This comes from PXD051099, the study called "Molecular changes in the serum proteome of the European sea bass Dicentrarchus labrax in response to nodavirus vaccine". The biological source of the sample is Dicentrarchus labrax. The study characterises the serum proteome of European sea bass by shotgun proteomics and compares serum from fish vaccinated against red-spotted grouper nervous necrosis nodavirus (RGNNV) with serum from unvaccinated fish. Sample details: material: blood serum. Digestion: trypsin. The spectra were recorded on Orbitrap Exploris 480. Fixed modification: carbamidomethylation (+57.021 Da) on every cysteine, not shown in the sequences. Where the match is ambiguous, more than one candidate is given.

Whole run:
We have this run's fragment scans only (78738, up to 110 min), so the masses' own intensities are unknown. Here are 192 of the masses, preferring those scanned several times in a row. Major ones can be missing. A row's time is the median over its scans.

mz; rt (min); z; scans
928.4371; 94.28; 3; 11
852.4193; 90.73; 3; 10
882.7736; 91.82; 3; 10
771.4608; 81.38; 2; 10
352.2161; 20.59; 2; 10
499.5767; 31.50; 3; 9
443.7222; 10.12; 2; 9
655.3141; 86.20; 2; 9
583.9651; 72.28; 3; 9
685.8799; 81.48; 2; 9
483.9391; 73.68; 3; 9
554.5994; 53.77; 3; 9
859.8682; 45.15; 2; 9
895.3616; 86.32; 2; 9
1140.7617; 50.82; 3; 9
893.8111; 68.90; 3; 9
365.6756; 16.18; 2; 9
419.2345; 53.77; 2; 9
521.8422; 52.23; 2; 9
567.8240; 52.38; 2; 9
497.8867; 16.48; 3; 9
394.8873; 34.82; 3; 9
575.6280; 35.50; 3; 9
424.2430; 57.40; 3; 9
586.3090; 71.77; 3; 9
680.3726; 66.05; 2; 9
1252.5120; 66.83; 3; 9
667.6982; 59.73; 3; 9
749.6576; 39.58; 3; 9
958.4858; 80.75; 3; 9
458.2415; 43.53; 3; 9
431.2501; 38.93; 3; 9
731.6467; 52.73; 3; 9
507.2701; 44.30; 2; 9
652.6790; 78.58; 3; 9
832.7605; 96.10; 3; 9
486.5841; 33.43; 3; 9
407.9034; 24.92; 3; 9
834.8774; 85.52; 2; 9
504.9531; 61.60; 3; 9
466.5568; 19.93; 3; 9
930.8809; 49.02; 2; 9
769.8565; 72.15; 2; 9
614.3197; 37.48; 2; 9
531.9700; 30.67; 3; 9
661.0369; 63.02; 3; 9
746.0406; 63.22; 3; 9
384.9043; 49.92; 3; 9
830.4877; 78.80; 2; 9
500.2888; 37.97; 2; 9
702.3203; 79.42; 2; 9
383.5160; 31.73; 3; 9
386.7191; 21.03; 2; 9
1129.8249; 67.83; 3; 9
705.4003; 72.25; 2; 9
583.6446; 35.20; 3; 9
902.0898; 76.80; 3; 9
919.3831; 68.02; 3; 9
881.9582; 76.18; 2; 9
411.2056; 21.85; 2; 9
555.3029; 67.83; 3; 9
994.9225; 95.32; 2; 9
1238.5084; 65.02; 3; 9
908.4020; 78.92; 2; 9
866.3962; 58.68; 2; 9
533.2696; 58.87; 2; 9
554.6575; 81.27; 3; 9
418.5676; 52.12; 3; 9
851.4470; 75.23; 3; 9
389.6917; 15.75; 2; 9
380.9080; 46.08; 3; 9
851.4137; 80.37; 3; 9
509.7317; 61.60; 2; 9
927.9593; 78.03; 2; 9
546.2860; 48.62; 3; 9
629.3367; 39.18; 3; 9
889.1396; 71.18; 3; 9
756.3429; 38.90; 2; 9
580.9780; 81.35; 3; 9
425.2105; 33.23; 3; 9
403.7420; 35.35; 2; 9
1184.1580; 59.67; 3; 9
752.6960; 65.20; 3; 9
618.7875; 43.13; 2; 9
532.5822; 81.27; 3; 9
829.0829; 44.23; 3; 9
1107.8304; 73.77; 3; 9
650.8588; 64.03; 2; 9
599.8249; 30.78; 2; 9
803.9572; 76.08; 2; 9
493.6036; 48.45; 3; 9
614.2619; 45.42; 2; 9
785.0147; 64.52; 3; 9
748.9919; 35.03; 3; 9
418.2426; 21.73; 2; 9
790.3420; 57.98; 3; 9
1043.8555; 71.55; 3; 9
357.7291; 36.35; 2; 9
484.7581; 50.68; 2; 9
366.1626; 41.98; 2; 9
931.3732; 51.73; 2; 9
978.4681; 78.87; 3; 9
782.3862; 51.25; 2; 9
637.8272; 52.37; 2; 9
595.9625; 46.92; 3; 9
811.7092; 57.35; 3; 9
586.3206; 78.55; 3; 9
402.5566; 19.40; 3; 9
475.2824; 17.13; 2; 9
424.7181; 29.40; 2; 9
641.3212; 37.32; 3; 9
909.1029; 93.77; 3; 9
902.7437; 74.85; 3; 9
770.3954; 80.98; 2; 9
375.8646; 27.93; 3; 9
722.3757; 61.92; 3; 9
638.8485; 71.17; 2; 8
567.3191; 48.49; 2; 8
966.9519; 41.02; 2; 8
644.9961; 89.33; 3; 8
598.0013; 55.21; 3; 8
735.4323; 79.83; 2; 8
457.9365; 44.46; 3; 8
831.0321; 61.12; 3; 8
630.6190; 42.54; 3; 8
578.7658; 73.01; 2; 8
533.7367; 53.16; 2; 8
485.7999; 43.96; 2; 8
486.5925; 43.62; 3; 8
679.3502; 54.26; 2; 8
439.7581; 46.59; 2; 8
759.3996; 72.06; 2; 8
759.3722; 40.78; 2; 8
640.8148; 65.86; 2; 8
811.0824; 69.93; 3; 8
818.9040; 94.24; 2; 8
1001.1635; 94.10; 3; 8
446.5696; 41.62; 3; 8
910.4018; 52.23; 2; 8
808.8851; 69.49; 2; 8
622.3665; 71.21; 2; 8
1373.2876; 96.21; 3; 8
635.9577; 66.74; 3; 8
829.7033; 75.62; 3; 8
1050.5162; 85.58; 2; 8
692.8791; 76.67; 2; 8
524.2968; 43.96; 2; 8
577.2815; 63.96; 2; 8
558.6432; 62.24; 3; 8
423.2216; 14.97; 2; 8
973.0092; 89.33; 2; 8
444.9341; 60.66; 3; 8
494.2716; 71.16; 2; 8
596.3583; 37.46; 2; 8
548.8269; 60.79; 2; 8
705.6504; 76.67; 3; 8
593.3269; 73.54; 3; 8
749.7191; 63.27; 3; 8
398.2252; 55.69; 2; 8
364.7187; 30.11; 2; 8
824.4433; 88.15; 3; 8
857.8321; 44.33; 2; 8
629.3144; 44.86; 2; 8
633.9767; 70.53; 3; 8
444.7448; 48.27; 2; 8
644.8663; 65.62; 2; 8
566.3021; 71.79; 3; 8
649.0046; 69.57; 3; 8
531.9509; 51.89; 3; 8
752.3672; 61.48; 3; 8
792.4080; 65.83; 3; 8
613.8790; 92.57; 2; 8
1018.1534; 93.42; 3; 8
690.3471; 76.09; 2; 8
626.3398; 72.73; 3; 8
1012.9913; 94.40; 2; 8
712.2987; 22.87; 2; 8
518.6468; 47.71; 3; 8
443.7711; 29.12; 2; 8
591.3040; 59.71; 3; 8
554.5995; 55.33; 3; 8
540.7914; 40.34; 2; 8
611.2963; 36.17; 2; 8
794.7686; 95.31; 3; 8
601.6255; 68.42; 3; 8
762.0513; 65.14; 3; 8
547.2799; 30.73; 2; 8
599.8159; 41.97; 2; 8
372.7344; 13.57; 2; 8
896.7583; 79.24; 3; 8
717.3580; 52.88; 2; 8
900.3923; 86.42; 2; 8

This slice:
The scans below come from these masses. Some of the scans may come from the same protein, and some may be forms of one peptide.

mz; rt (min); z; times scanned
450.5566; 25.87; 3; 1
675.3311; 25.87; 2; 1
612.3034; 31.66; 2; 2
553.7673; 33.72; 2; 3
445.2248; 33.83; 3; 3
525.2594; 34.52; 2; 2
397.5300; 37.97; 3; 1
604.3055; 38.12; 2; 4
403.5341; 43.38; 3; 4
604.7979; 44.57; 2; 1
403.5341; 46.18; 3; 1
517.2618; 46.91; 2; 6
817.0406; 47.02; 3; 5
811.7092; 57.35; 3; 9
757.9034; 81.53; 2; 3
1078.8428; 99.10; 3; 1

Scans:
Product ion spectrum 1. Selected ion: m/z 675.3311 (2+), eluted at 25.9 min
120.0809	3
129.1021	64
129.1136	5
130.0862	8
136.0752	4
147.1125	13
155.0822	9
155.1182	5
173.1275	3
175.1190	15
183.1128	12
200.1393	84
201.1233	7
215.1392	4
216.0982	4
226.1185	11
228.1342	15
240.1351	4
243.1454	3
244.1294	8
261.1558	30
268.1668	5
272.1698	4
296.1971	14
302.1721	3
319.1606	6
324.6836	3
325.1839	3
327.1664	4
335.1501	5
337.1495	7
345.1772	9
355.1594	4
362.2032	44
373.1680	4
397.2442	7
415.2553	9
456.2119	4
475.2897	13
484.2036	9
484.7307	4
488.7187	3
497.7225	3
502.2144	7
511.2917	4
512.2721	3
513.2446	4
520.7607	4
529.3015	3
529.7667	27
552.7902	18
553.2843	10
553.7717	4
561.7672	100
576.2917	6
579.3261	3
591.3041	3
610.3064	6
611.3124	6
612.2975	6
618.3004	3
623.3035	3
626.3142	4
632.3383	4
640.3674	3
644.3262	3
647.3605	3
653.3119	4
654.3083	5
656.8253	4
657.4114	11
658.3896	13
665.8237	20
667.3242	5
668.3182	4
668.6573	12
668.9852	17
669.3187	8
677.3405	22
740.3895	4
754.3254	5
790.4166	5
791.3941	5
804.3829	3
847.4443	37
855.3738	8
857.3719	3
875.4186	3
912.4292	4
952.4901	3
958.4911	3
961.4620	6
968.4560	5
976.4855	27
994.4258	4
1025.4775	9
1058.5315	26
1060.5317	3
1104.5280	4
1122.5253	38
Labelled peaks: 147.1125 [y1 +K], 319.1606 [y3 +GD], 754.3254 [y6 +M[Oxidation]CK], 855.3738 [y7 +T], 968.4560 [y8 +L], 484.7307 [y8^2+], 1025.4775 [y9 +G], 513.2446 [y9^2+], 1122.5253 [y10 +P], 561.7672 [y10^2+], 618.3004 [y11^2+ +L], 228.1342 [b2 +NL], 325.1839 [b3 +P], 129.1021 [y1-H2O], 130.0862 [y1-NH3], 244.1294 [y2-H2O], 1058.5315 [y10-CH4SO], 1104.5280 [y10-H2O], 529.7667 [y10-CH4SO^2+], 200.1393 [a2], 268.1668 [LPG internal]
Likeliest peptide: NLPGLTM[Oxidation]CKGDK [99%]
Protein: Hephaestin (cp, A0A8C4EKL5)

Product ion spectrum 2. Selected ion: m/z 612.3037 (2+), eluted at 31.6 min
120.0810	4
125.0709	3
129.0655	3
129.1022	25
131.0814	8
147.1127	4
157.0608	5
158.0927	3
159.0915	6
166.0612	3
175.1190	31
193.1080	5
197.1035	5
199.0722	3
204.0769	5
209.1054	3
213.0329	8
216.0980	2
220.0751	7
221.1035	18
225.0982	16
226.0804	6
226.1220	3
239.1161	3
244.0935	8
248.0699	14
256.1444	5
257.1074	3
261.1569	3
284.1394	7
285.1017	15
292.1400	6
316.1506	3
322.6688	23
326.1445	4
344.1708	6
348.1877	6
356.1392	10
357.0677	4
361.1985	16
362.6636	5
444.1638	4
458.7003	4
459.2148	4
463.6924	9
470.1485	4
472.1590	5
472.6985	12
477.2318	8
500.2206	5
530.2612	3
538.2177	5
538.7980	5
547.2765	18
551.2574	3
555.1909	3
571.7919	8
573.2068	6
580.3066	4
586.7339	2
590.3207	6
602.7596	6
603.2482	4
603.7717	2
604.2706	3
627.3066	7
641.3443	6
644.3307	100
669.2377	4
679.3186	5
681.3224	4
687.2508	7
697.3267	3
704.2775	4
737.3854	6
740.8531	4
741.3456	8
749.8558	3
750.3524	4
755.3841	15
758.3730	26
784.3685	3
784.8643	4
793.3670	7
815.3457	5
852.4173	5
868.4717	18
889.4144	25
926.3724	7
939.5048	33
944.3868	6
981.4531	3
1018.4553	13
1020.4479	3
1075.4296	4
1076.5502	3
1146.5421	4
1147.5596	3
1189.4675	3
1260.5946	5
Labelled peaks: 175.1190 [y1 +R], 641.3443 [y5], 755.3841 [y6 +N], 868.4717 [y7 +I], 939.5048 [y8 +A], 285.1017 [b2 +M[Oxidation]H], 356.1392 [b3 +A], 292.1400 [b5^2+ +IN], 158.0927 [y1-NH3], 221.1035 [b2-CH4SO], 257.1074 [a2], 580.3066 [p-CH4SO^2+], 120.0810 [imm(F)]
Likeliest peptide: M[Oxidation]HAINGFVYR [99%]
Protein: Hephaestin (cp, A0A8C4EKL5)
Probably co-isolated: ENEDFIESNK, 2+, precursor 612.77. Ions: 147.1127 [y1], 244.0935 [b2], 261.1569 [y2], 348.1877 [y3], 477.2318 [y4], 737.3854 [y6], 981.4531 [y8]

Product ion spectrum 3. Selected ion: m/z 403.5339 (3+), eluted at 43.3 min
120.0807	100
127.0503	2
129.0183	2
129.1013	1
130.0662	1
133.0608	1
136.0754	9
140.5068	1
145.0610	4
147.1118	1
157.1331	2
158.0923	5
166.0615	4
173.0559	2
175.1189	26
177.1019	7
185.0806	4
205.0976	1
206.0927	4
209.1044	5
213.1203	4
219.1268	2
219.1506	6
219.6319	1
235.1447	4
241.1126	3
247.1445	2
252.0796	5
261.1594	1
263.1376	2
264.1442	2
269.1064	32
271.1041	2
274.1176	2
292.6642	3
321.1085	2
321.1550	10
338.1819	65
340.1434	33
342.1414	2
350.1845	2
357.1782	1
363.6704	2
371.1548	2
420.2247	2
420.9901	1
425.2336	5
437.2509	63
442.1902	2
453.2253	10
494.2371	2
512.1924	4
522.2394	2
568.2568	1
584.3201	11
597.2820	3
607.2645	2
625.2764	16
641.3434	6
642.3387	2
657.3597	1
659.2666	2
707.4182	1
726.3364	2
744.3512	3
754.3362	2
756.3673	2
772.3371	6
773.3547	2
Labelled peaks: 175.1189 [y1 +R], 338.1819 [y2 +Y], 437.2509 [y3 +V], 219.1268 [y3^2+], 584.3201 [y4 +F], 292.6642 [y4^2+], 641.3434 [y5 +G], 756.3673 [y6 +N[Deamidated]], 269.1064 [b2 +MH], 340.1434 [b3 +A], 453.2253 [b4 +I], 568.2568 [b5 +N[Deamidated]], 625.2764 [b6 +G], 772.3371 [b7 +F], 158.0923 [y1-NH3], 321.1550 [y2-NH3], 420.2247 [y3-NH3], 607.2645 [b6-H2O], 754.3362 [b7-H2O], 241.1126 [a2], 425.2336 [a4], 597.2820 [a6], 744.3512 [a7], 145.0610 [N[Deamidated]G-CO internal], 173.0559 [N[Deamidated]G internal], 177.1019 [GF-CO internal], 205.0976 [GF internal], 209.1044 [HA internal], 219.1506 [FV-CO internal], 235.1447 [VY-CO internal], 247.1445 [FV internal], 263.1376 [VY internal], 357.1782 [AIN[Deamidated]G internal], 120.0807 [imm(F)], 136.0754 [imm(Y)]
Likeliest peptide: MHAIN[Deamidated]GFVYR [99%]
Protein: Hephaestin (cp, A0A8C4EKL5)

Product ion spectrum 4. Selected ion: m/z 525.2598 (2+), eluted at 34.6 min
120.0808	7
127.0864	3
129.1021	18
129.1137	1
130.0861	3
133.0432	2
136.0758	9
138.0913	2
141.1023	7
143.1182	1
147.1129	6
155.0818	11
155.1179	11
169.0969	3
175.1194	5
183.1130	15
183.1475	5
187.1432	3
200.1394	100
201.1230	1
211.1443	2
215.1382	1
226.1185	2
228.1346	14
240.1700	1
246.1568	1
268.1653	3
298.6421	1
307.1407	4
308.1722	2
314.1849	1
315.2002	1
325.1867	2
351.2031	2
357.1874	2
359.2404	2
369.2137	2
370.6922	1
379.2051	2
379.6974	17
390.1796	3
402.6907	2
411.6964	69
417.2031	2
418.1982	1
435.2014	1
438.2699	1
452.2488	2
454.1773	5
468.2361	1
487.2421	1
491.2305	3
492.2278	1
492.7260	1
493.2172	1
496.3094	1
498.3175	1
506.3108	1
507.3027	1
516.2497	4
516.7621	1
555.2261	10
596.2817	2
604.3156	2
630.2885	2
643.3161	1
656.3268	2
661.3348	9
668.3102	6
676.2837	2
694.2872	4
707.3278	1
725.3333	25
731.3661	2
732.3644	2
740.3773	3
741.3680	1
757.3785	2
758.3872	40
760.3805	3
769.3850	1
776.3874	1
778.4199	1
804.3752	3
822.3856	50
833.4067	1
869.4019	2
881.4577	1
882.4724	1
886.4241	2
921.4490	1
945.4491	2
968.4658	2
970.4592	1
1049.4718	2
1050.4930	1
Against scan 1, this peptide measures about 300.14 Da lighter. Shared peaks include scan 1's b2, b3 and y1. Moved by the same mass: that scan's y6 to 454.1773 (y3 here), y7 to 555.2261 (y4 here), y8 to 668.3102 (y5 here), y9 to 725.3333 (y6 here), y10 to 822.3856 (y7 here).
Labelled peaks: 147.1129 [y1 +K], 307.1407 [y2 +C], 454.1773 [y3 +M[Oxidation]], 555.2261 [y4 +T], 668.3102 [y5 +L], 725.3333 [y6 +G], 822.3856 [y7 +P], 411.6964 [y7^2+], 468.2361 [y8^2+ +L], 228.1346 [b2 +NL], 325.1867 [b3 +P], 129.1021 [y1-H2O], 130.0861 [y1-NH3], 390.1796 [y3-CH4SO], 491.2305 [y4-CH4SO], 604.3156 [y5-CH4SO], 661.3348 [y6-CH4SO], 707.3278 [y6-H2O], 758.3872 [y7-CH4SO], 804.3752 [y7-H2O], 379.6974 [y7-CH4SO^2+], 402.6907 [y7-H2O^2+], 200.1394 [a2], 516.2497 [p-H2O^2+], 127.0864 [PG-CO internal], 155.0818 [PG internal], 183.1475 [LP-CO internal], 187.1432 [LT-CO internal], 211.1443 [LP internal], 215.1382 [LT internal], 268.1653 [LPG internal], 369.2137 [PGLT internal], 676.2837 [PGLTM[Oxidation]C internal], 133.0432 [imm(C(cam))]
Likeliest peptide: NLPGLTM[Oxidation]CK [99%]
Protein: Hephaestin (cp, A0A8C4EKL5)

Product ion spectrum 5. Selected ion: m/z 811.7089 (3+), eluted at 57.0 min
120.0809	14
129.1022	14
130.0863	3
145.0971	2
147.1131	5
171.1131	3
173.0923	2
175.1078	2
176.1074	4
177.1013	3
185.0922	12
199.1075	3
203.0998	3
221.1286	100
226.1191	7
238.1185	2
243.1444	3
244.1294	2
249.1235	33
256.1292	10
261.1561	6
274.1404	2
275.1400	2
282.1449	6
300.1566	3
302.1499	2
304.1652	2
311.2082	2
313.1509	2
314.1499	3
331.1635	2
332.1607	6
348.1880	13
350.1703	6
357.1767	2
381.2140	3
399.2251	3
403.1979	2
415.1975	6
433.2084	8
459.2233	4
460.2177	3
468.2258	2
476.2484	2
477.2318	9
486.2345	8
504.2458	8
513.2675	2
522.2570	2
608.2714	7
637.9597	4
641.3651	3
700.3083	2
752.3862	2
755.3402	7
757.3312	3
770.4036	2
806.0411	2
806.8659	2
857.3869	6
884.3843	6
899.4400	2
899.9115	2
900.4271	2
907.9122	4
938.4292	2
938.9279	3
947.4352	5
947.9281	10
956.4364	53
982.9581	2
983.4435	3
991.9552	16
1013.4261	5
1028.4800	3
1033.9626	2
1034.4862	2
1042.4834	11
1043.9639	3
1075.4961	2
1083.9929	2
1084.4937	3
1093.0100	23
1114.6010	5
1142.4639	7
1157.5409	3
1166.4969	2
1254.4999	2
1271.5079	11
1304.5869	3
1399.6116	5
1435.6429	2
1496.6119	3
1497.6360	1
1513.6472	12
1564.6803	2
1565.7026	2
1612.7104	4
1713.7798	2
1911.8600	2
Labelled peaks: 147.1131 [y1 +K], 261.1561 [y2 +N], 348.1880 [y3 +S], 477.2318 [y4 +E], 608.2714 [y5 +M], 755.3402 [y6 +F], 884.3843 [y7 +E], 1013.4261 [y8 +E], 1142.4639 [y9 +E], 1271.5079 [y10 +E], 1399.6116 [y11 +K], 700.3083 [y11^2+], 1513.6472 [y12 +N], 757.3312 [y12^2+], 1612.7104 [y13 +V], 806.8659 [y13^2+], 1713.7798 [y14 +T], 857.3869 [y14^2+], 907.9122 [y15^2+ +T], 1911.8600 [y16 +P], 956.4364 [y16^2+], 991.9552 [y17^2+ +A], 1042.4834 [y18^2+ +T], 1093.0100 [y19^2+ +T], 249.1235 [b2 +TF], 350.1703 [b3 +T], 522.2570 [b5 +TA], 129.1022 [y1-H2O], 130.0863 [y1-NH3], 243.1444 [y2-H2O], 244.1294 [y2-NH3], 331.1635 [y3-NH3], 459.2233 [y4-H2O], 1496.6119 [y12-NH3], 947.4352 [y16-H2O^2+], 947.9281 [y16-NH3^2+], 982.9581 [y17-H2O^2+], 983.4435 [y17-NH3^2+], 1033.9626 [y18-NH3^2+], 1083.9929 [y19-H2O^2+], 1084.4937 [y19-NH3^2+], 1157.5409 [y20-H2O^2+], 332.1607 [b3-H2O], 433.2084 [b4-H2O], 504.2458 [b5-H2O], 221.1286 [a2], 806.0411 [p-NH3^3+], 145.0971 [TA-CO internal], 171.1131 [PT-CO internal], 173.0923 [TA internal], 199.1075 [PT internal], 256.1292 [TTA-H2O internal], 274.1404 [TTA internal], 282.1449 [PTT-H2O internal], 300.1566 [PTT internal], 399.2251 [PTTV internal], 513.2675 [PTTVN internal], 641.3651 [PTTVNK internal], 120.0809 [imm(F)]
Likeliest peptide: TFTTAPTTVNKEEEEFMESNK [99%]
Protein: Hephaestin (cp, A0A8C4EKL5)

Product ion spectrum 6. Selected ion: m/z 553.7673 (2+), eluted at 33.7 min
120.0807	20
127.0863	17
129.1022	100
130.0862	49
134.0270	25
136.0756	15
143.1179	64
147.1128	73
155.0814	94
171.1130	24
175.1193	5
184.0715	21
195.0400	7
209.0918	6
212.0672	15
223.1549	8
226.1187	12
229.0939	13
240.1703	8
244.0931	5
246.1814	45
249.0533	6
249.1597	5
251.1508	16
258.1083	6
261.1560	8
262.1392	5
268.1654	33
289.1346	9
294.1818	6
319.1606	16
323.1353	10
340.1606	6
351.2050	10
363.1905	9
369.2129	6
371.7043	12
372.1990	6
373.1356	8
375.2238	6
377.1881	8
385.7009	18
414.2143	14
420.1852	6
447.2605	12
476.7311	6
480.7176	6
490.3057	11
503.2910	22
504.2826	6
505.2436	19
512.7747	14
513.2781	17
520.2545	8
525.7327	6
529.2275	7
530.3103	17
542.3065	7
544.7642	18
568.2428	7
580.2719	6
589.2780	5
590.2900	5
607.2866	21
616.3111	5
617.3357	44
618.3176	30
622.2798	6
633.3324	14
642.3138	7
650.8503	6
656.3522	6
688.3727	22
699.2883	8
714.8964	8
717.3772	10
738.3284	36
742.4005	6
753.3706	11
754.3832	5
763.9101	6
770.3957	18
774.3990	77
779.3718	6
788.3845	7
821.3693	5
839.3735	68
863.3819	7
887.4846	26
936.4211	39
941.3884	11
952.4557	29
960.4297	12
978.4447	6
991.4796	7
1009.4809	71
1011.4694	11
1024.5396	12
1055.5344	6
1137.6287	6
Labelled peaks: 147.1128 [y1 +K], 262.1392 [y2 +D], 319.1606 [y3 +G], 447.2605 [y4 +K], 607.2866 [y5 +C], 738.3284 [y6 +M], 839.3735 [y7 +T], 952.4557 [y8 +L], 476.7311 [y8^2+], 1009.4809 [y9 +G], 505.2436 [y9^2+], 155.0814 [b2 +PG], 268.1654 [b3 +L], 369.2129 [b4 +T], 788.3845 [b7 +MCK], 960.4297 [b9 +GD], 480.7176 [b9^2+], 129.1022 [y1-H2O], 130.0862 [y1-NH3], 589.2780 [y5-H2O], 821.3693 [y7-H2O], 351.2050 [b4-H2O], 127.0863 [a2], 240.1703 [a3], 544.7642 [p-H2O^2+]
Likeliest peptide: PGLTMCKGDK [90%]
Protein: Hephaestin (cp, A0A8C4EKL5)

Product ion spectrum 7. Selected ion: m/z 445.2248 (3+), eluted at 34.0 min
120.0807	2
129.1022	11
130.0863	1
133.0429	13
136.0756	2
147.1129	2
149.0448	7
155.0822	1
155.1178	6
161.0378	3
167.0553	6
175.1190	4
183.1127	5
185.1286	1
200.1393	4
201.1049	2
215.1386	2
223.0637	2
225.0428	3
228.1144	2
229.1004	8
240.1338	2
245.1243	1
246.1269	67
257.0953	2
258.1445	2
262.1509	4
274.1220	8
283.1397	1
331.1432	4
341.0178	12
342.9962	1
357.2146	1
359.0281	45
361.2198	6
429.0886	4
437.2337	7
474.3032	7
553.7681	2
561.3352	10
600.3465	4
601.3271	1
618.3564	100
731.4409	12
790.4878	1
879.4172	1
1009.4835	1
Against scan 1, the neutral mass is about 16.00 Da lighter. Shared peaks include that scan's y1. Moved by the same mass, divided by the ion's charge: that scan's y9 to 1009.4835, y10^2+ to 553.7681.
Labelled peaks: 147.1129 [y1 +K], 1009.4835 [y9], 553.7681 [y10^2+ +P], 129.1022 [y1-H2O], 130.0863 [y1-NH3], 200.1393 [a2], 133.0429 [imm(C(cam))]
Likeliest peptide: NLPGLTMCKGDK [90%]
Protein: Hephaestin (cp, A0A8C4EKL5)

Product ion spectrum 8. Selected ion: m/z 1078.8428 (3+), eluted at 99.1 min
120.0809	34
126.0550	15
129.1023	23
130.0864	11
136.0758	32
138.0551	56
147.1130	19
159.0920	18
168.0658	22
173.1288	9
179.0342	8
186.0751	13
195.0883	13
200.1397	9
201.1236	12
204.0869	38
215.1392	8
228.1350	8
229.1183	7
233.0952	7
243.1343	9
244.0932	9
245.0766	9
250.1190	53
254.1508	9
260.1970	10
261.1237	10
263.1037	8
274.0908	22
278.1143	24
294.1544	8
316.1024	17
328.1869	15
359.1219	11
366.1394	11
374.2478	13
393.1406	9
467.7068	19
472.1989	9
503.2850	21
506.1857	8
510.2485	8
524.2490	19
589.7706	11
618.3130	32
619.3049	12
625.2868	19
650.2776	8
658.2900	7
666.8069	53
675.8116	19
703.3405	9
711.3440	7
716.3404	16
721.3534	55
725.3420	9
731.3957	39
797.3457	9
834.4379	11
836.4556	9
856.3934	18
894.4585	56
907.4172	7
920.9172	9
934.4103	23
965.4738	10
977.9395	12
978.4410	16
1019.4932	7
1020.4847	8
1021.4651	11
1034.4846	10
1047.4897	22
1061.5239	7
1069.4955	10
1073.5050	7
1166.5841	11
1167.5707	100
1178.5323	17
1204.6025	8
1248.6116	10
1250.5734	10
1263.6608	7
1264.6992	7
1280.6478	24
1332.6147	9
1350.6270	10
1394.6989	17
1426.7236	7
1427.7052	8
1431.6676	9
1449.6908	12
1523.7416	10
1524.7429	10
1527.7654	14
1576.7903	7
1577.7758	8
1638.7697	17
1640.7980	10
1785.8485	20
Labelled peaks: 147.1130 [y1 +K], 260.1970 [y2 +I], 503.2850 [y4 +EN], 618.3130 [y5 +D], 731.3957 [y6 +L], 894.4585 [y7 +Y], 1167.5707 [y9 +SW], 1280.6478 [y10 +L], 1394.6989 [y11 +N], 1523.7416 [y12 +E], 1638.7697 [y13 +D], 1785.8485 [y14 +F], 278.1143 [b2 +NY], 393.1406 [b3 +D], 261.1237 [b4^2+ +K], 650.2776 [b5 +E], 797.3457 [b6 +F], 934.4103 [b7 +H], 467.7068 [b7^2+], 1047.4897 [b8 +L], 524.2490 [b8^2+], 1178.5323 [b9 +M], 589.7706 [b9^2+], 625.2868 [b10^2+ +A], 1350.6270 [b11 +T], 675.8116 [b11^2+], 1449.6908 [b12 +V], 725.3420 [b12^2+], 856.3934 [b14^2+ +FD], 920.9172 [b15^2+ +E], 977.9395 [b16^2+ +N], 1034.4846 [b17^2+ +L], 129.1023 [y1-H2O], 130.0864 [y1-NH3], 1020.4847 [y17-NH3^2+], 1332.6147 [b11-H2O], 666.8069 [b11-H2O^2+], 1431.6676 [b12-H2O], 716.3404 [b12-H2O^2+], 1069.4955 [b18-NH3^2+], 250.1190 [a2], 1019.4932 [a8], 173.1288 [TV-CO internal], 200.1397 [NL-CO internal], 201.1236 [TV internal], 228.1350 [NL internal], 229.1183 [LD internal], 244.0932 [EN internal], 245.0766 [DE internal], 263.1037 [FD internal], 359.1219 [DEN internal], 506.1857 [FDEN internal], 120.0809 [imm(F)], 136.0758 [imm(Y)], 159.0920 [imm(W)], 978.4410 [b16^2+ 13C], 1524.7429 [y12 13C]
Likeliest peptide: NYDKEFHLMATVFDENLSWYLDENIK [99%]
Protein: Hephaestin (cp, A0A8C4EKL5)

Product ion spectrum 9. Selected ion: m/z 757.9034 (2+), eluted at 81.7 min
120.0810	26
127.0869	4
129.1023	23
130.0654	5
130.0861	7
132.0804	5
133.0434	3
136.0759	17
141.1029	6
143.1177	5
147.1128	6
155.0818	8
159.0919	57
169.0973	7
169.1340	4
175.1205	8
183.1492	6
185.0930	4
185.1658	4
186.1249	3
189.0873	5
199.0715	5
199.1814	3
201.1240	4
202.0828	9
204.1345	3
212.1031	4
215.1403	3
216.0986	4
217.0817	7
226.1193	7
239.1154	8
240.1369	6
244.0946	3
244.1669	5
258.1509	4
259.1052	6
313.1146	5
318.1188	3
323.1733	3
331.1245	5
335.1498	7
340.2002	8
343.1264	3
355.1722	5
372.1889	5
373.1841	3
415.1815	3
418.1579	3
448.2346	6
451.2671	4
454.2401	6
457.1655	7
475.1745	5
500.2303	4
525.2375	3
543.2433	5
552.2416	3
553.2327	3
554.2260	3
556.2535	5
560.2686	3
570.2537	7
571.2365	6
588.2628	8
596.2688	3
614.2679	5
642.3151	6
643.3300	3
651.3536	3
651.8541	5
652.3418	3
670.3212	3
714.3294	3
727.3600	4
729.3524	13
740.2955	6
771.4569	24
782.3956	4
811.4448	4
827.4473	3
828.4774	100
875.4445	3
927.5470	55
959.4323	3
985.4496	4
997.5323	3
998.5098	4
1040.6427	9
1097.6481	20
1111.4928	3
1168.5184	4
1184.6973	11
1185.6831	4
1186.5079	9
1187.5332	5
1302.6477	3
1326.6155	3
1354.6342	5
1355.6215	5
Labelled peaks: 175.1205 [y1 +R], 335.1498 [y2 +C], 448.2346 [y3 +I], 771.4569 [y6 +PLL], 828.4774 [y7 +G], 927.5470 [y8 +V], 1040.6427 [y9 +L], 1097.6481 [y10 +G], 1184.6973 [y11 +S], 217.0817 [b2 +DT], 331.1245 [b3 +N], 418.1579 [b4 +S], 475.1745 [b5 +G], 588.2628 [b6 +L], 318.1188 [y2-NH3], 811.4448 [y7-NH3], 199.0715 [b2-H2O], 313.1146 [b3-H2O], 457.1655 [b5-H2O], 570.2537 [b6-H2O], 571.2365 [b6-NH3], 189.0873 [a2], 560.2686 [a6], 127.0869 [GP-CO internal], 155.0818 [GP internal], 202.0828 [NS internal], 216.0986 [TN internal], 259.1052 [NSG internal], 372.1889 [NSGL internal], 133.0434 [imm(C(cam))]
Likeliest peptide: DTNSGLVGPLLICR [99%]
Protein: Hephaestin (cp, A0A8C4EKL5)

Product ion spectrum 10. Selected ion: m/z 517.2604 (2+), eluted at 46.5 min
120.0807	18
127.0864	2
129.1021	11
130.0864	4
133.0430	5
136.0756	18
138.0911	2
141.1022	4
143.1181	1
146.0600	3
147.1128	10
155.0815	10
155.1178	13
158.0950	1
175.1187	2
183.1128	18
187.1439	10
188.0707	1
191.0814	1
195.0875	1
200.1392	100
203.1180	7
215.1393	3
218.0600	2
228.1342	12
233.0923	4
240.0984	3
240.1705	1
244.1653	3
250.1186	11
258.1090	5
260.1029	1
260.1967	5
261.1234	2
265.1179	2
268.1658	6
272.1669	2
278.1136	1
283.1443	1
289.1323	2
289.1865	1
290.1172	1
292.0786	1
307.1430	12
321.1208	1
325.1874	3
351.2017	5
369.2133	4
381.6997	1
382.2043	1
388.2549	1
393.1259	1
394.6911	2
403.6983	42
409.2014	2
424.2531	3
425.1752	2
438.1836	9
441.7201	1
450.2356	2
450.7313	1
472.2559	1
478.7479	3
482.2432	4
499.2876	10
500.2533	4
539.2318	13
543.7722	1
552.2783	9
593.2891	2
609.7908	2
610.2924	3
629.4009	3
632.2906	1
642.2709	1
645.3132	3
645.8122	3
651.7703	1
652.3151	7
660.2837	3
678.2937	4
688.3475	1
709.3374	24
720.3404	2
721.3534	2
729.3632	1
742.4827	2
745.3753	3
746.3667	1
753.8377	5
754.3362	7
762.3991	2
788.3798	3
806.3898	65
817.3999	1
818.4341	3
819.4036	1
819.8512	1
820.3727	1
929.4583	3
Compared with scan 4, the neutral mass is about 16.00 Da lighter. Shared peaks include scan 4's b2, b3, y1 and y2. Shifted by that mass: scan 4's y3 to 438.1836, y4 to 539.2318, y5 to 652.3151, y6 to 709.3374, y7 to 806.3898.
Labelled peaks: 147.1128 [y1 +K], 307.1430 [y2 +C], 438.1836 [y3 +M], 539.2318 [y4 +T], 652.3151 [y5 +L], 709.3374 [y6 +G], 806.3898 [y7 +P], 403.6983 [y7^2+], 228.1342 [b2 +NL], 325.1874 [b3 +P], 382.2043 [b4 +G], 129.1021 [y1-H2O], 130.0864 [y1-NH3], 289.1323 [y2-H2O], 290.1172 [y2-NH3], 788.3798 [y7-H2O], 394.6911 [y7-H2O^2+], 200.1392 [a2], 127.0864 [PG-CO internal], 155.0815 [PG internal], 187.1439 [LT-CO internal], 215.1393 [LT internal], 268.1658 [LPG internal], 292.0786 [MC internal], 369.2133 [PGLT internal], 393.1259 [TMC internal], 500.2533 [PGLTM internal], 660.2837 [PGLTMC internal], 133.0430 [imm(C(cam))]
Likeliest peptide: NLPGLTMCK [99%]
Protein: Hephaestin (cp, A0A8C4EKL5)

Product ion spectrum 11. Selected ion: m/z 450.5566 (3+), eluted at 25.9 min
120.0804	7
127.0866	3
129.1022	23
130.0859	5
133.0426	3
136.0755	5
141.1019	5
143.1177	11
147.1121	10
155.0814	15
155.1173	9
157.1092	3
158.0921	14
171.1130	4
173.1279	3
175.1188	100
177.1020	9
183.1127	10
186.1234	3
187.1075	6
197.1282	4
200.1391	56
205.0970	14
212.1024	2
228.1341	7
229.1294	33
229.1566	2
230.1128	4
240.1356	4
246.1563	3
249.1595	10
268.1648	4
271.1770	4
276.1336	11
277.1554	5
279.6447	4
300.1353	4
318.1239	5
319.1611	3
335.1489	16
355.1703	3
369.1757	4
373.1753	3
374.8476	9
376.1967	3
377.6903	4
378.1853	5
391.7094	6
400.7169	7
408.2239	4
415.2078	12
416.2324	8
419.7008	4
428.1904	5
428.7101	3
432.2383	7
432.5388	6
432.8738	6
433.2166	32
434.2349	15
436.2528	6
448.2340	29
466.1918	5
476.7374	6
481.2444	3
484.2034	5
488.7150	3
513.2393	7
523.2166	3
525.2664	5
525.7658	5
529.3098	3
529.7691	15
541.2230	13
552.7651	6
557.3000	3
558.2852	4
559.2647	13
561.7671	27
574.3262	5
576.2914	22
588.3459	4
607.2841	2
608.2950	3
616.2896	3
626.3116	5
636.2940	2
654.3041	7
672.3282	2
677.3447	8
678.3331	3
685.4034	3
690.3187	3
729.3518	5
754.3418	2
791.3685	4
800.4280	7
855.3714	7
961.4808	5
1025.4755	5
The same neutral mass as scan 1, in a different charge state and at about the same time. The peaks in common include that scan's b2, y1, y3, y7, y9, y9^2+ and y10^2+.
Labelled peaks: 147.1121 [y1 +K], 319.1611 [y3 +GD], 607.2841 [y5 +CK], 855.3714 [y7 +TM[Oxidation]], 428.1904 [y7^2+], 1025.4755 [y9 +GL], 513.2393 [y9^2+], 561.7671 [y10^2+ +P], 374.8476 [y10^3+], 228.1341 [b2 +NL], 129.1022 [y1-H2O], 130.0859 [y1-NH3], 690.3187 [y6-CH4SO], 791.3685 [y7-CH4SO], 961.4808 [y9-CH4SO], 481.2444 [y9-CH4SO^2+], 529.7691 [y10-CH4SO^2+], 552.7651 [y10-H2O^2+], 200.1391 [a2], 133.0426 [imm(C(cam))]
Likeliest peptide: NLPGLTM[Oxidation]CKGDK [85%]; or EDKEGLTQICR via the M+1 peak [10%]
Another sequence also explains some of the peaks.
Protein: Hephaestin (cp, A0A8C4EKL5)

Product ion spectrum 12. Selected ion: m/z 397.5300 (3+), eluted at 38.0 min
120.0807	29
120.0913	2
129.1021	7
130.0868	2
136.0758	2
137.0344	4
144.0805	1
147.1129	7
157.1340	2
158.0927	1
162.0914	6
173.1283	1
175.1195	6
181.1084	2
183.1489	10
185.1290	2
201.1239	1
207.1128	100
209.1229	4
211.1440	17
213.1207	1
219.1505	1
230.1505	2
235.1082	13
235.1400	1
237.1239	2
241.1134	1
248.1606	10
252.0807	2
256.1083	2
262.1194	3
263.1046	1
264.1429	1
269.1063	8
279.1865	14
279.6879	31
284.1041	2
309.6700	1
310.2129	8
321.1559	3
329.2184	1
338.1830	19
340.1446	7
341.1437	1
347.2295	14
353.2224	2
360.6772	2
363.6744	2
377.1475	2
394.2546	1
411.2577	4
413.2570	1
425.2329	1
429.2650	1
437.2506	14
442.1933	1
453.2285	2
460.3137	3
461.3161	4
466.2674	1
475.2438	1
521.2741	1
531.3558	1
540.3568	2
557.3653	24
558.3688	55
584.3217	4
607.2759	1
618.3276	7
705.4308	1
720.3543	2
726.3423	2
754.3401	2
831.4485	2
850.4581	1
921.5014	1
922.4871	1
Relative to scan 3, this peptide measures about 18.01 Da lighter. Shared peaks include that scan's b2, b3, b4, y1, y2, y3 and y4. Moved by the same mass: scan 3's b6 to 607.2759, b7 to 754.3401.
Labelled peaks: 175.1195 [y1 +R], 338.1830 [y2 +Y], 437.2506 [y3 +V], 584.3217 [y4 +F], 922.4871 [y8], 269.1063 [b2 +MH], 340.1446 [b3 +A], 453.2285 [b4 +I], 607.2759 [b6 +N[Ammonia-loss]G], 754.3401 [b7 +F], 158.0927 [y1-NH3], 321.1559 [y2-NH3], 241.1134 [a2], 425.2329 [a4], 726.3423 [a7], 120.0807 [imm(F)], 136.0758 [imm(Y)]
Likeliest peptide: MHAIN[Ammonia-loss]GFVYR [75%]
Protein: Hephaestin (cp, A0A8C4EKL5), if the peptide is right

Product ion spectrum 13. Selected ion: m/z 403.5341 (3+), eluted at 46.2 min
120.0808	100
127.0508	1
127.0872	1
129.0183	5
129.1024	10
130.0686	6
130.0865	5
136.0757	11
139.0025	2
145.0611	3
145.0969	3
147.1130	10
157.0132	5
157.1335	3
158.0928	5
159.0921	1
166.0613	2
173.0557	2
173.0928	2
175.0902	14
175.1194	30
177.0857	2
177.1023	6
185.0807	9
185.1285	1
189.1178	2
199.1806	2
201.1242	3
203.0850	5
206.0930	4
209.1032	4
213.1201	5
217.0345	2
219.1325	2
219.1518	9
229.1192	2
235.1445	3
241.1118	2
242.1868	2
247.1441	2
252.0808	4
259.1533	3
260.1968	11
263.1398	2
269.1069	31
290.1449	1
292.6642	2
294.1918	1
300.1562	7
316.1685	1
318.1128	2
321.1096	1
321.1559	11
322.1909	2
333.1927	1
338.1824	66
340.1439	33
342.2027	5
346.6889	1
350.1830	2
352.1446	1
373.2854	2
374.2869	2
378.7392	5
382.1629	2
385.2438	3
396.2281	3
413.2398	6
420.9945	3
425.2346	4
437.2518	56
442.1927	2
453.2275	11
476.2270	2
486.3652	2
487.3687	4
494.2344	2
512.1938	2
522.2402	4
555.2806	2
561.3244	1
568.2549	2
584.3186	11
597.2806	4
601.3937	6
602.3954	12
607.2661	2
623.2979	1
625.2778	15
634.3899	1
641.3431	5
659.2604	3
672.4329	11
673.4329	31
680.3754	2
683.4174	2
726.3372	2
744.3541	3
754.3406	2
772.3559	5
The same precursor as scan 3, but 3 min later. Shared peaks include scan 3's b6, y1, y2, y3, y3^2+, y4, y4^2+ and y5.
Labelled peaks: 175.1194 [y1 +R], 338.1824 [y2 +Y], 437.2518 [y3 +V], 219.1325 [y3^2+], 584.3186 [y4 +F], 292.6642 [y4^2+], 641.3431 [y5 +G], 269.1069 [b2 +MH], 340.1439 [b3 +A], 453.2275 [b4 +I], 568.2549 [b5 +N[Deamidated]], 625.2778 [b6 +G], 772.3559 [b7 +F], 158.0928 [y1-NH3], 321.1559 [y2-NH3], 607.2661 [b6-H2O], 754.3406 [b7-H2O], 241.1118 [a2], 425.2346 [a4], 597.2806 [a6], 744.3541 [a7], 145.0611 [N[Deamidated]G-CO internal], 157.1335 [AI-CO internal], 173.0557 [N[Deamidated]G internal], 185.1285 [AI internal], 201.1242 [IN[Deamidated]-CO internal], 209.1032 [HA internal], 219.1518 [FV-CO internal], 229.1192 [IN[Deamidated] internal], 235.1445 [VY-CO internal], 247.1441 [FV internal], 263.1398 [VY internal], 300.1562 [AIN[Deamidated] internal], 322.1909 [HAI internal], 120.0808 [imm(F)], 136.0757 [imm(Y)]
Likeliest peptide: MHAIN[Deamidated]GFVYR [99%]
Protein: Hephaestin (cp, A0A8C4EKL5)

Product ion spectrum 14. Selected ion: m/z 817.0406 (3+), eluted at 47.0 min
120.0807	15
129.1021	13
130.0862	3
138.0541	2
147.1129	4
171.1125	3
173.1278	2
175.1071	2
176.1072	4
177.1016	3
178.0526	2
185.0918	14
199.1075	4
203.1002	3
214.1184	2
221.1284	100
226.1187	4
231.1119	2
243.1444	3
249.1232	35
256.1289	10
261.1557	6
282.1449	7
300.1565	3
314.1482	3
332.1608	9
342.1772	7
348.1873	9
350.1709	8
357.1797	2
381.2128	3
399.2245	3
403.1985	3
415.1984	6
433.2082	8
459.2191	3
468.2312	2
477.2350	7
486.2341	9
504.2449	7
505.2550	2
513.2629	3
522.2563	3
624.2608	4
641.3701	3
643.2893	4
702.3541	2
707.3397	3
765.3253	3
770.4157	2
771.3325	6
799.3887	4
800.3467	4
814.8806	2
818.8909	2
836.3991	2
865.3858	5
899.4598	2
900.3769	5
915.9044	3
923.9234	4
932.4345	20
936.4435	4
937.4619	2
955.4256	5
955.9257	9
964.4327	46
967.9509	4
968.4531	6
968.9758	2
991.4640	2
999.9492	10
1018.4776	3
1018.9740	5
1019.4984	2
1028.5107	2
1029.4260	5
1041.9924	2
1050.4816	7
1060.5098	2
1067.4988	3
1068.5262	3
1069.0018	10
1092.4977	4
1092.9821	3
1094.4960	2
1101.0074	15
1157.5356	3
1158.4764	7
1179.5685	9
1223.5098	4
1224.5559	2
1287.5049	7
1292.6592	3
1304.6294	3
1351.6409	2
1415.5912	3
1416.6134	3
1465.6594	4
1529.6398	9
Relative to scan 5, this peptide measures about 16.00 Da heavier. The peaks in common include that scan's b2, b3, b5, y1, y2, y3 and y4. Shifted by that mass: scan 5's y5 to 624.2608, y6 to 771.3325, y7 to 900.3769, y8 to 1029.4260, y9 to 1158.4764.
Labelled peaks: 147.1129 [y1 +K], 261.1557 [y2 +N], 348.1873 [y3 +S], 477.2350 [y4 +E], 624.2608 [y5 +M[Oxidation]], 771.3325 [y6 +F], 900.3769 [y7 +E], 1029.4260 [y8 +E], 1158.4764 [y9 +E], 1287.5049 [y10 +E], 1415.5912 [y11 +K], 1529.6398 [y12 +N], 765.3253 [y12^2+], 865.3858 [y14^2+ +TV], 915.9044 [y15^2+ +T], 964.4327 [y16^2+ +P], 999.9492 [y17^2+ +A], 1050.4816 [y18^2+ +T], 1101.0074 [y19^2+ +T], 249.1232 [b2 +TF], 350.1709 [b3 +T], 522.2563 [b5 +TA], 129.1021 [y1-H2O], 130.0862 [y1-NH3], 243.1444 [y2-H2O], 459.2191 [y4-H2O], 707.3397 [y6-CH4SO], 1223.5098 [y10-CH4SO], 932.4345 [y16-CH4SO^2+], 955.4256 [y16-H2O^2+], 955.9257 [y16-NH3^2+], 967.9509 [y17-CH4SO^2+], 1018.4776 [y18-CH4SO^2+], 1069.0018 [y19-CH4SO^2+], 1092.4977 [y19-NH3^2+], 231.1119 [b2-H2O], 332.1608 [b3-H2O], 433.2082 [b4-H2O], 504.2449 [b5-H2O], 702.3541 [b7-H2O], 221.1284 [a2], 171.1125 [PT-CO internal], 199.1075 [PT internal], 282.1449 [PTT-H2O internal], 300.1565 [PTT internal], 399.2245 [PTTV internal], 513.2629 [PTTVN internal], 120.0807 [imm(F)], 968.4531 [y17-CH4SO^2+ 13C], 1018.9740 [y18-CH4SO^2+ 13C]
Likeliest peptide: TFTTAPTTVNKEEEEFM[Oxidation]ESNK [99%]
Protein: Hephaestin (cp, A0A8C4EKL5)
Probably co-isolated: VNQIGSVTESIQACK, 2+, precursor 817.41. Ions: 214.1184 [b2], 342.1772 [b3], 936.4435 [y8], 1179.5685 [y11], 1292.6592 [y12]

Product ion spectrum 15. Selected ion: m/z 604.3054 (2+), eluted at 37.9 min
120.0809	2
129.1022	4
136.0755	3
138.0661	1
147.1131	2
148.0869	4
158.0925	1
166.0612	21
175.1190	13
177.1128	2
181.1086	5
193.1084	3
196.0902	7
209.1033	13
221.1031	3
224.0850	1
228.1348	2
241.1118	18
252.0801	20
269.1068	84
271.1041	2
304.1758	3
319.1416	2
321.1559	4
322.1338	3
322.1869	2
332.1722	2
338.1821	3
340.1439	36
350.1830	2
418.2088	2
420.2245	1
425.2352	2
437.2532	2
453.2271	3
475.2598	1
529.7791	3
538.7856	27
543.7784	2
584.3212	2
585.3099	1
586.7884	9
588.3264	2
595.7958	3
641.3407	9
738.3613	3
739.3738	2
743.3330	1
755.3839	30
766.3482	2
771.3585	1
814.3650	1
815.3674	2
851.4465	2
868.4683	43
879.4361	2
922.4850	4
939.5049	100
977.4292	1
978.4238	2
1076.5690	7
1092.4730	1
Against scan 3, the neutral mass is about 0.98 Da lighter. Recurring here: that scan's b2, b3, b4, y1, y2, y3, y4 and y5. Shifted by that mass: that scan's b7 to 771.3585, y6 to 755.3839.
Labelled peaks: 175.1190 [y1 +R], 338.1821 [y2 +Y], 437.2532 [y3 +V], 584.3212 [y4 +F], 641.3407 [y5 +G], 755.3839 [y6 +N], 868.4683 [y7 +I], 939.5049 [y8 +A], 1076.5690 [y9 +H], 538.7856 [y9^2+], 269.1068 [b2 +MH], 340.1439 [b3 +A], 453.2271 [b4 +I], 771.3585 [b7 +NGF], 158.0925 [y1-NH3], 321.1559 [y2-NH3], 420.2245 [y3-NH3], 738.3613 [y6-NH3], 851.4465 [y7-NH3], 922.4850 [y8-NH3], 322.1338 [b3-H2O], 241.1118 [a2], 425.2352 [a4], 595.7958 [p-NH3^2+], 181.1086 [HA-CO internal], 209.1033 [HA internal], 228.1348 [IN internal], 319.1416 [NGF internal], 322.1869 [HAI internal], 418.2088 [NGFV internal], 120.0809 [imm(F)], 136.0755 [imm(Y)]
Likeliest peptide: MHAINGFVYR [99%]
Protein: Hephaestin (cp, A0A8C4EKL5)

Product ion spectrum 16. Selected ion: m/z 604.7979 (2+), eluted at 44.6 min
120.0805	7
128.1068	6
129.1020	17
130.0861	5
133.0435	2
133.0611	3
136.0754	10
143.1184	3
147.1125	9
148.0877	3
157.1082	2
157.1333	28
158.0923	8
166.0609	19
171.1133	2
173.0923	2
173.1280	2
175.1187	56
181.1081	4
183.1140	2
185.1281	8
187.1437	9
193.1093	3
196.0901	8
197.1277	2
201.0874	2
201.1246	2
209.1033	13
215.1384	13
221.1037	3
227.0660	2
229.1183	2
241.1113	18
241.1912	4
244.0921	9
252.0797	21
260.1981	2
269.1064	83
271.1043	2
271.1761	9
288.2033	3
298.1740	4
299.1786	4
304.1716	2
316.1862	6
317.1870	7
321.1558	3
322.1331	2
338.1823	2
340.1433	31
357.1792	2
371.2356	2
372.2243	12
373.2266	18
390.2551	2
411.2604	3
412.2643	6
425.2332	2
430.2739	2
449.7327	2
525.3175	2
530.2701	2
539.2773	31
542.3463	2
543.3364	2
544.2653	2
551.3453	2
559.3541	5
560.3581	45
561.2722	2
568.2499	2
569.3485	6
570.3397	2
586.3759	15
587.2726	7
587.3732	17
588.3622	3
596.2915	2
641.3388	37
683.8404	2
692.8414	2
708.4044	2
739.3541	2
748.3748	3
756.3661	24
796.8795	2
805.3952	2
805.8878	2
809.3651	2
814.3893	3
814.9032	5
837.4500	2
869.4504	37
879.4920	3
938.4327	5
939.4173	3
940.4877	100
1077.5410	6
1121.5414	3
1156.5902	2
Same neutral mass as scan 13, at another charge, but 2 min earlier. Shared peaks include scan 13's b2, b3, b5, y1, y2 and y5.
Labelled peaks: 175.1187 [y1 +R], 338.1823 [y2 +Y], 641.3388 [y5 +GFV], 756.3661 [y6 +N[Deamidated]], 869.4504 [y7 +I], 940.4877 [y8 +A], 1077.5410 [y9 +H], 539.2773 [y9^2+], 269.1064 [b2 +MH], 340.1433 [b3 +A], 568.2499 [b5 +IN[Deamidated]], 157.1082 [y1-H2O], 158.0923 [y1-NH3], 321.1558 [y2-NH3], 322.1331 [b3-H2O], 241.1113 [a2], 157.1333 [AI-CO internal], 181.1081 [HA-CO internal], 185.1281 [AI internal], 201.1246 [IN[Deamidated]-CO internal], 209.1033 [HA internal], 229.1183 [IN[Deamidated] internal], 357.1792 [AIN[Deamidated]G internal], 120.0805 [imm(F)], 136.0754 [imm(Y)]
Likeliest peptide: MHAIN[Deamidated]GFVYR [99%]
Protein: Hephaestin (cp, A0A8C4EKL5)

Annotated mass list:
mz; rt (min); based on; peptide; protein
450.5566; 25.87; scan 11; NLPGLTM[Oxidation]CKGDK; Hephaestin (A0A8C4EKL5)
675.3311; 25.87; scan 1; NLPGLTM[Oxidation]CKGDK; Hephaestin (A0A8C4EKL5)
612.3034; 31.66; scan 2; M[Oxidation]HAINGFVYR; Hephaestin (A0A8C4EKL5)
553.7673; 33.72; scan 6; PGLTMCKGDK; Hephaestin (A0A8C4EKL5)
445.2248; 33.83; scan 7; NLPGLTMCKGDK; Hephaestin (A0A8C4EKL5)
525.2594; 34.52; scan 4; NLPGLTM[Oxidation]CK; Hephaestin (A0A8C4EKL5)
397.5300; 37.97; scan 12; MHAIN[Ammonia-loss]GFVYR (uncertain); Hephaestin (A0A8C4EKL5), if the peptide is right
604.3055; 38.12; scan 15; MHAINGFVYR; Hephaestin (A0A8C4EKL5)
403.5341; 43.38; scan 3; MHAIN[Deamidated]GFVYR; Hephaestin (A0A8C4EKL5)
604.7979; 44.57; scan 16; MHAIN[Deamidated]GFVYR; Hephaestin (A0A8C4EKL5)
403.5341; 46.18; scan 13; MHAIN[Deamidated]GFVYR; Hephaestin (A0A8C4EKL5)
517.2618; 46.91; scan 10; NLPGLTMCK; Hephaestin (A0A8C4EKL5)
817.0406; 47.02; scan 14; TFTTAPTTVNKEEEEFM[Oxidation]ESNK; Hephaestin (A0A8C4EKL5)
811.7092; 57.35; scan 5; TFTTAPTTVNKEEEEFMESNK; Hephaestin (A0A8C4EKL5)
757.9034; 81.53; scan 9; DTNSGLVGPLLICR; Hephaestin (A0A8C4EKL5)
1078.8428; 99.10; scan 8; NYDKEFHLMATVFDENLSWYLDENIK; Hephaestin (A0A8C4EKL5)

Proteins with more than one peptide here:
- Scans 1, 2, 3, 4, 5, 6, 7, 8, 9, 10, 11, 13, 14, 15 and 16: 7 peptides of Hephaestin (cp, A0A8C4EKL5). These scans cover residues 554-567 and 578-646 of its 1073 residues. Scan 12 may belong here too.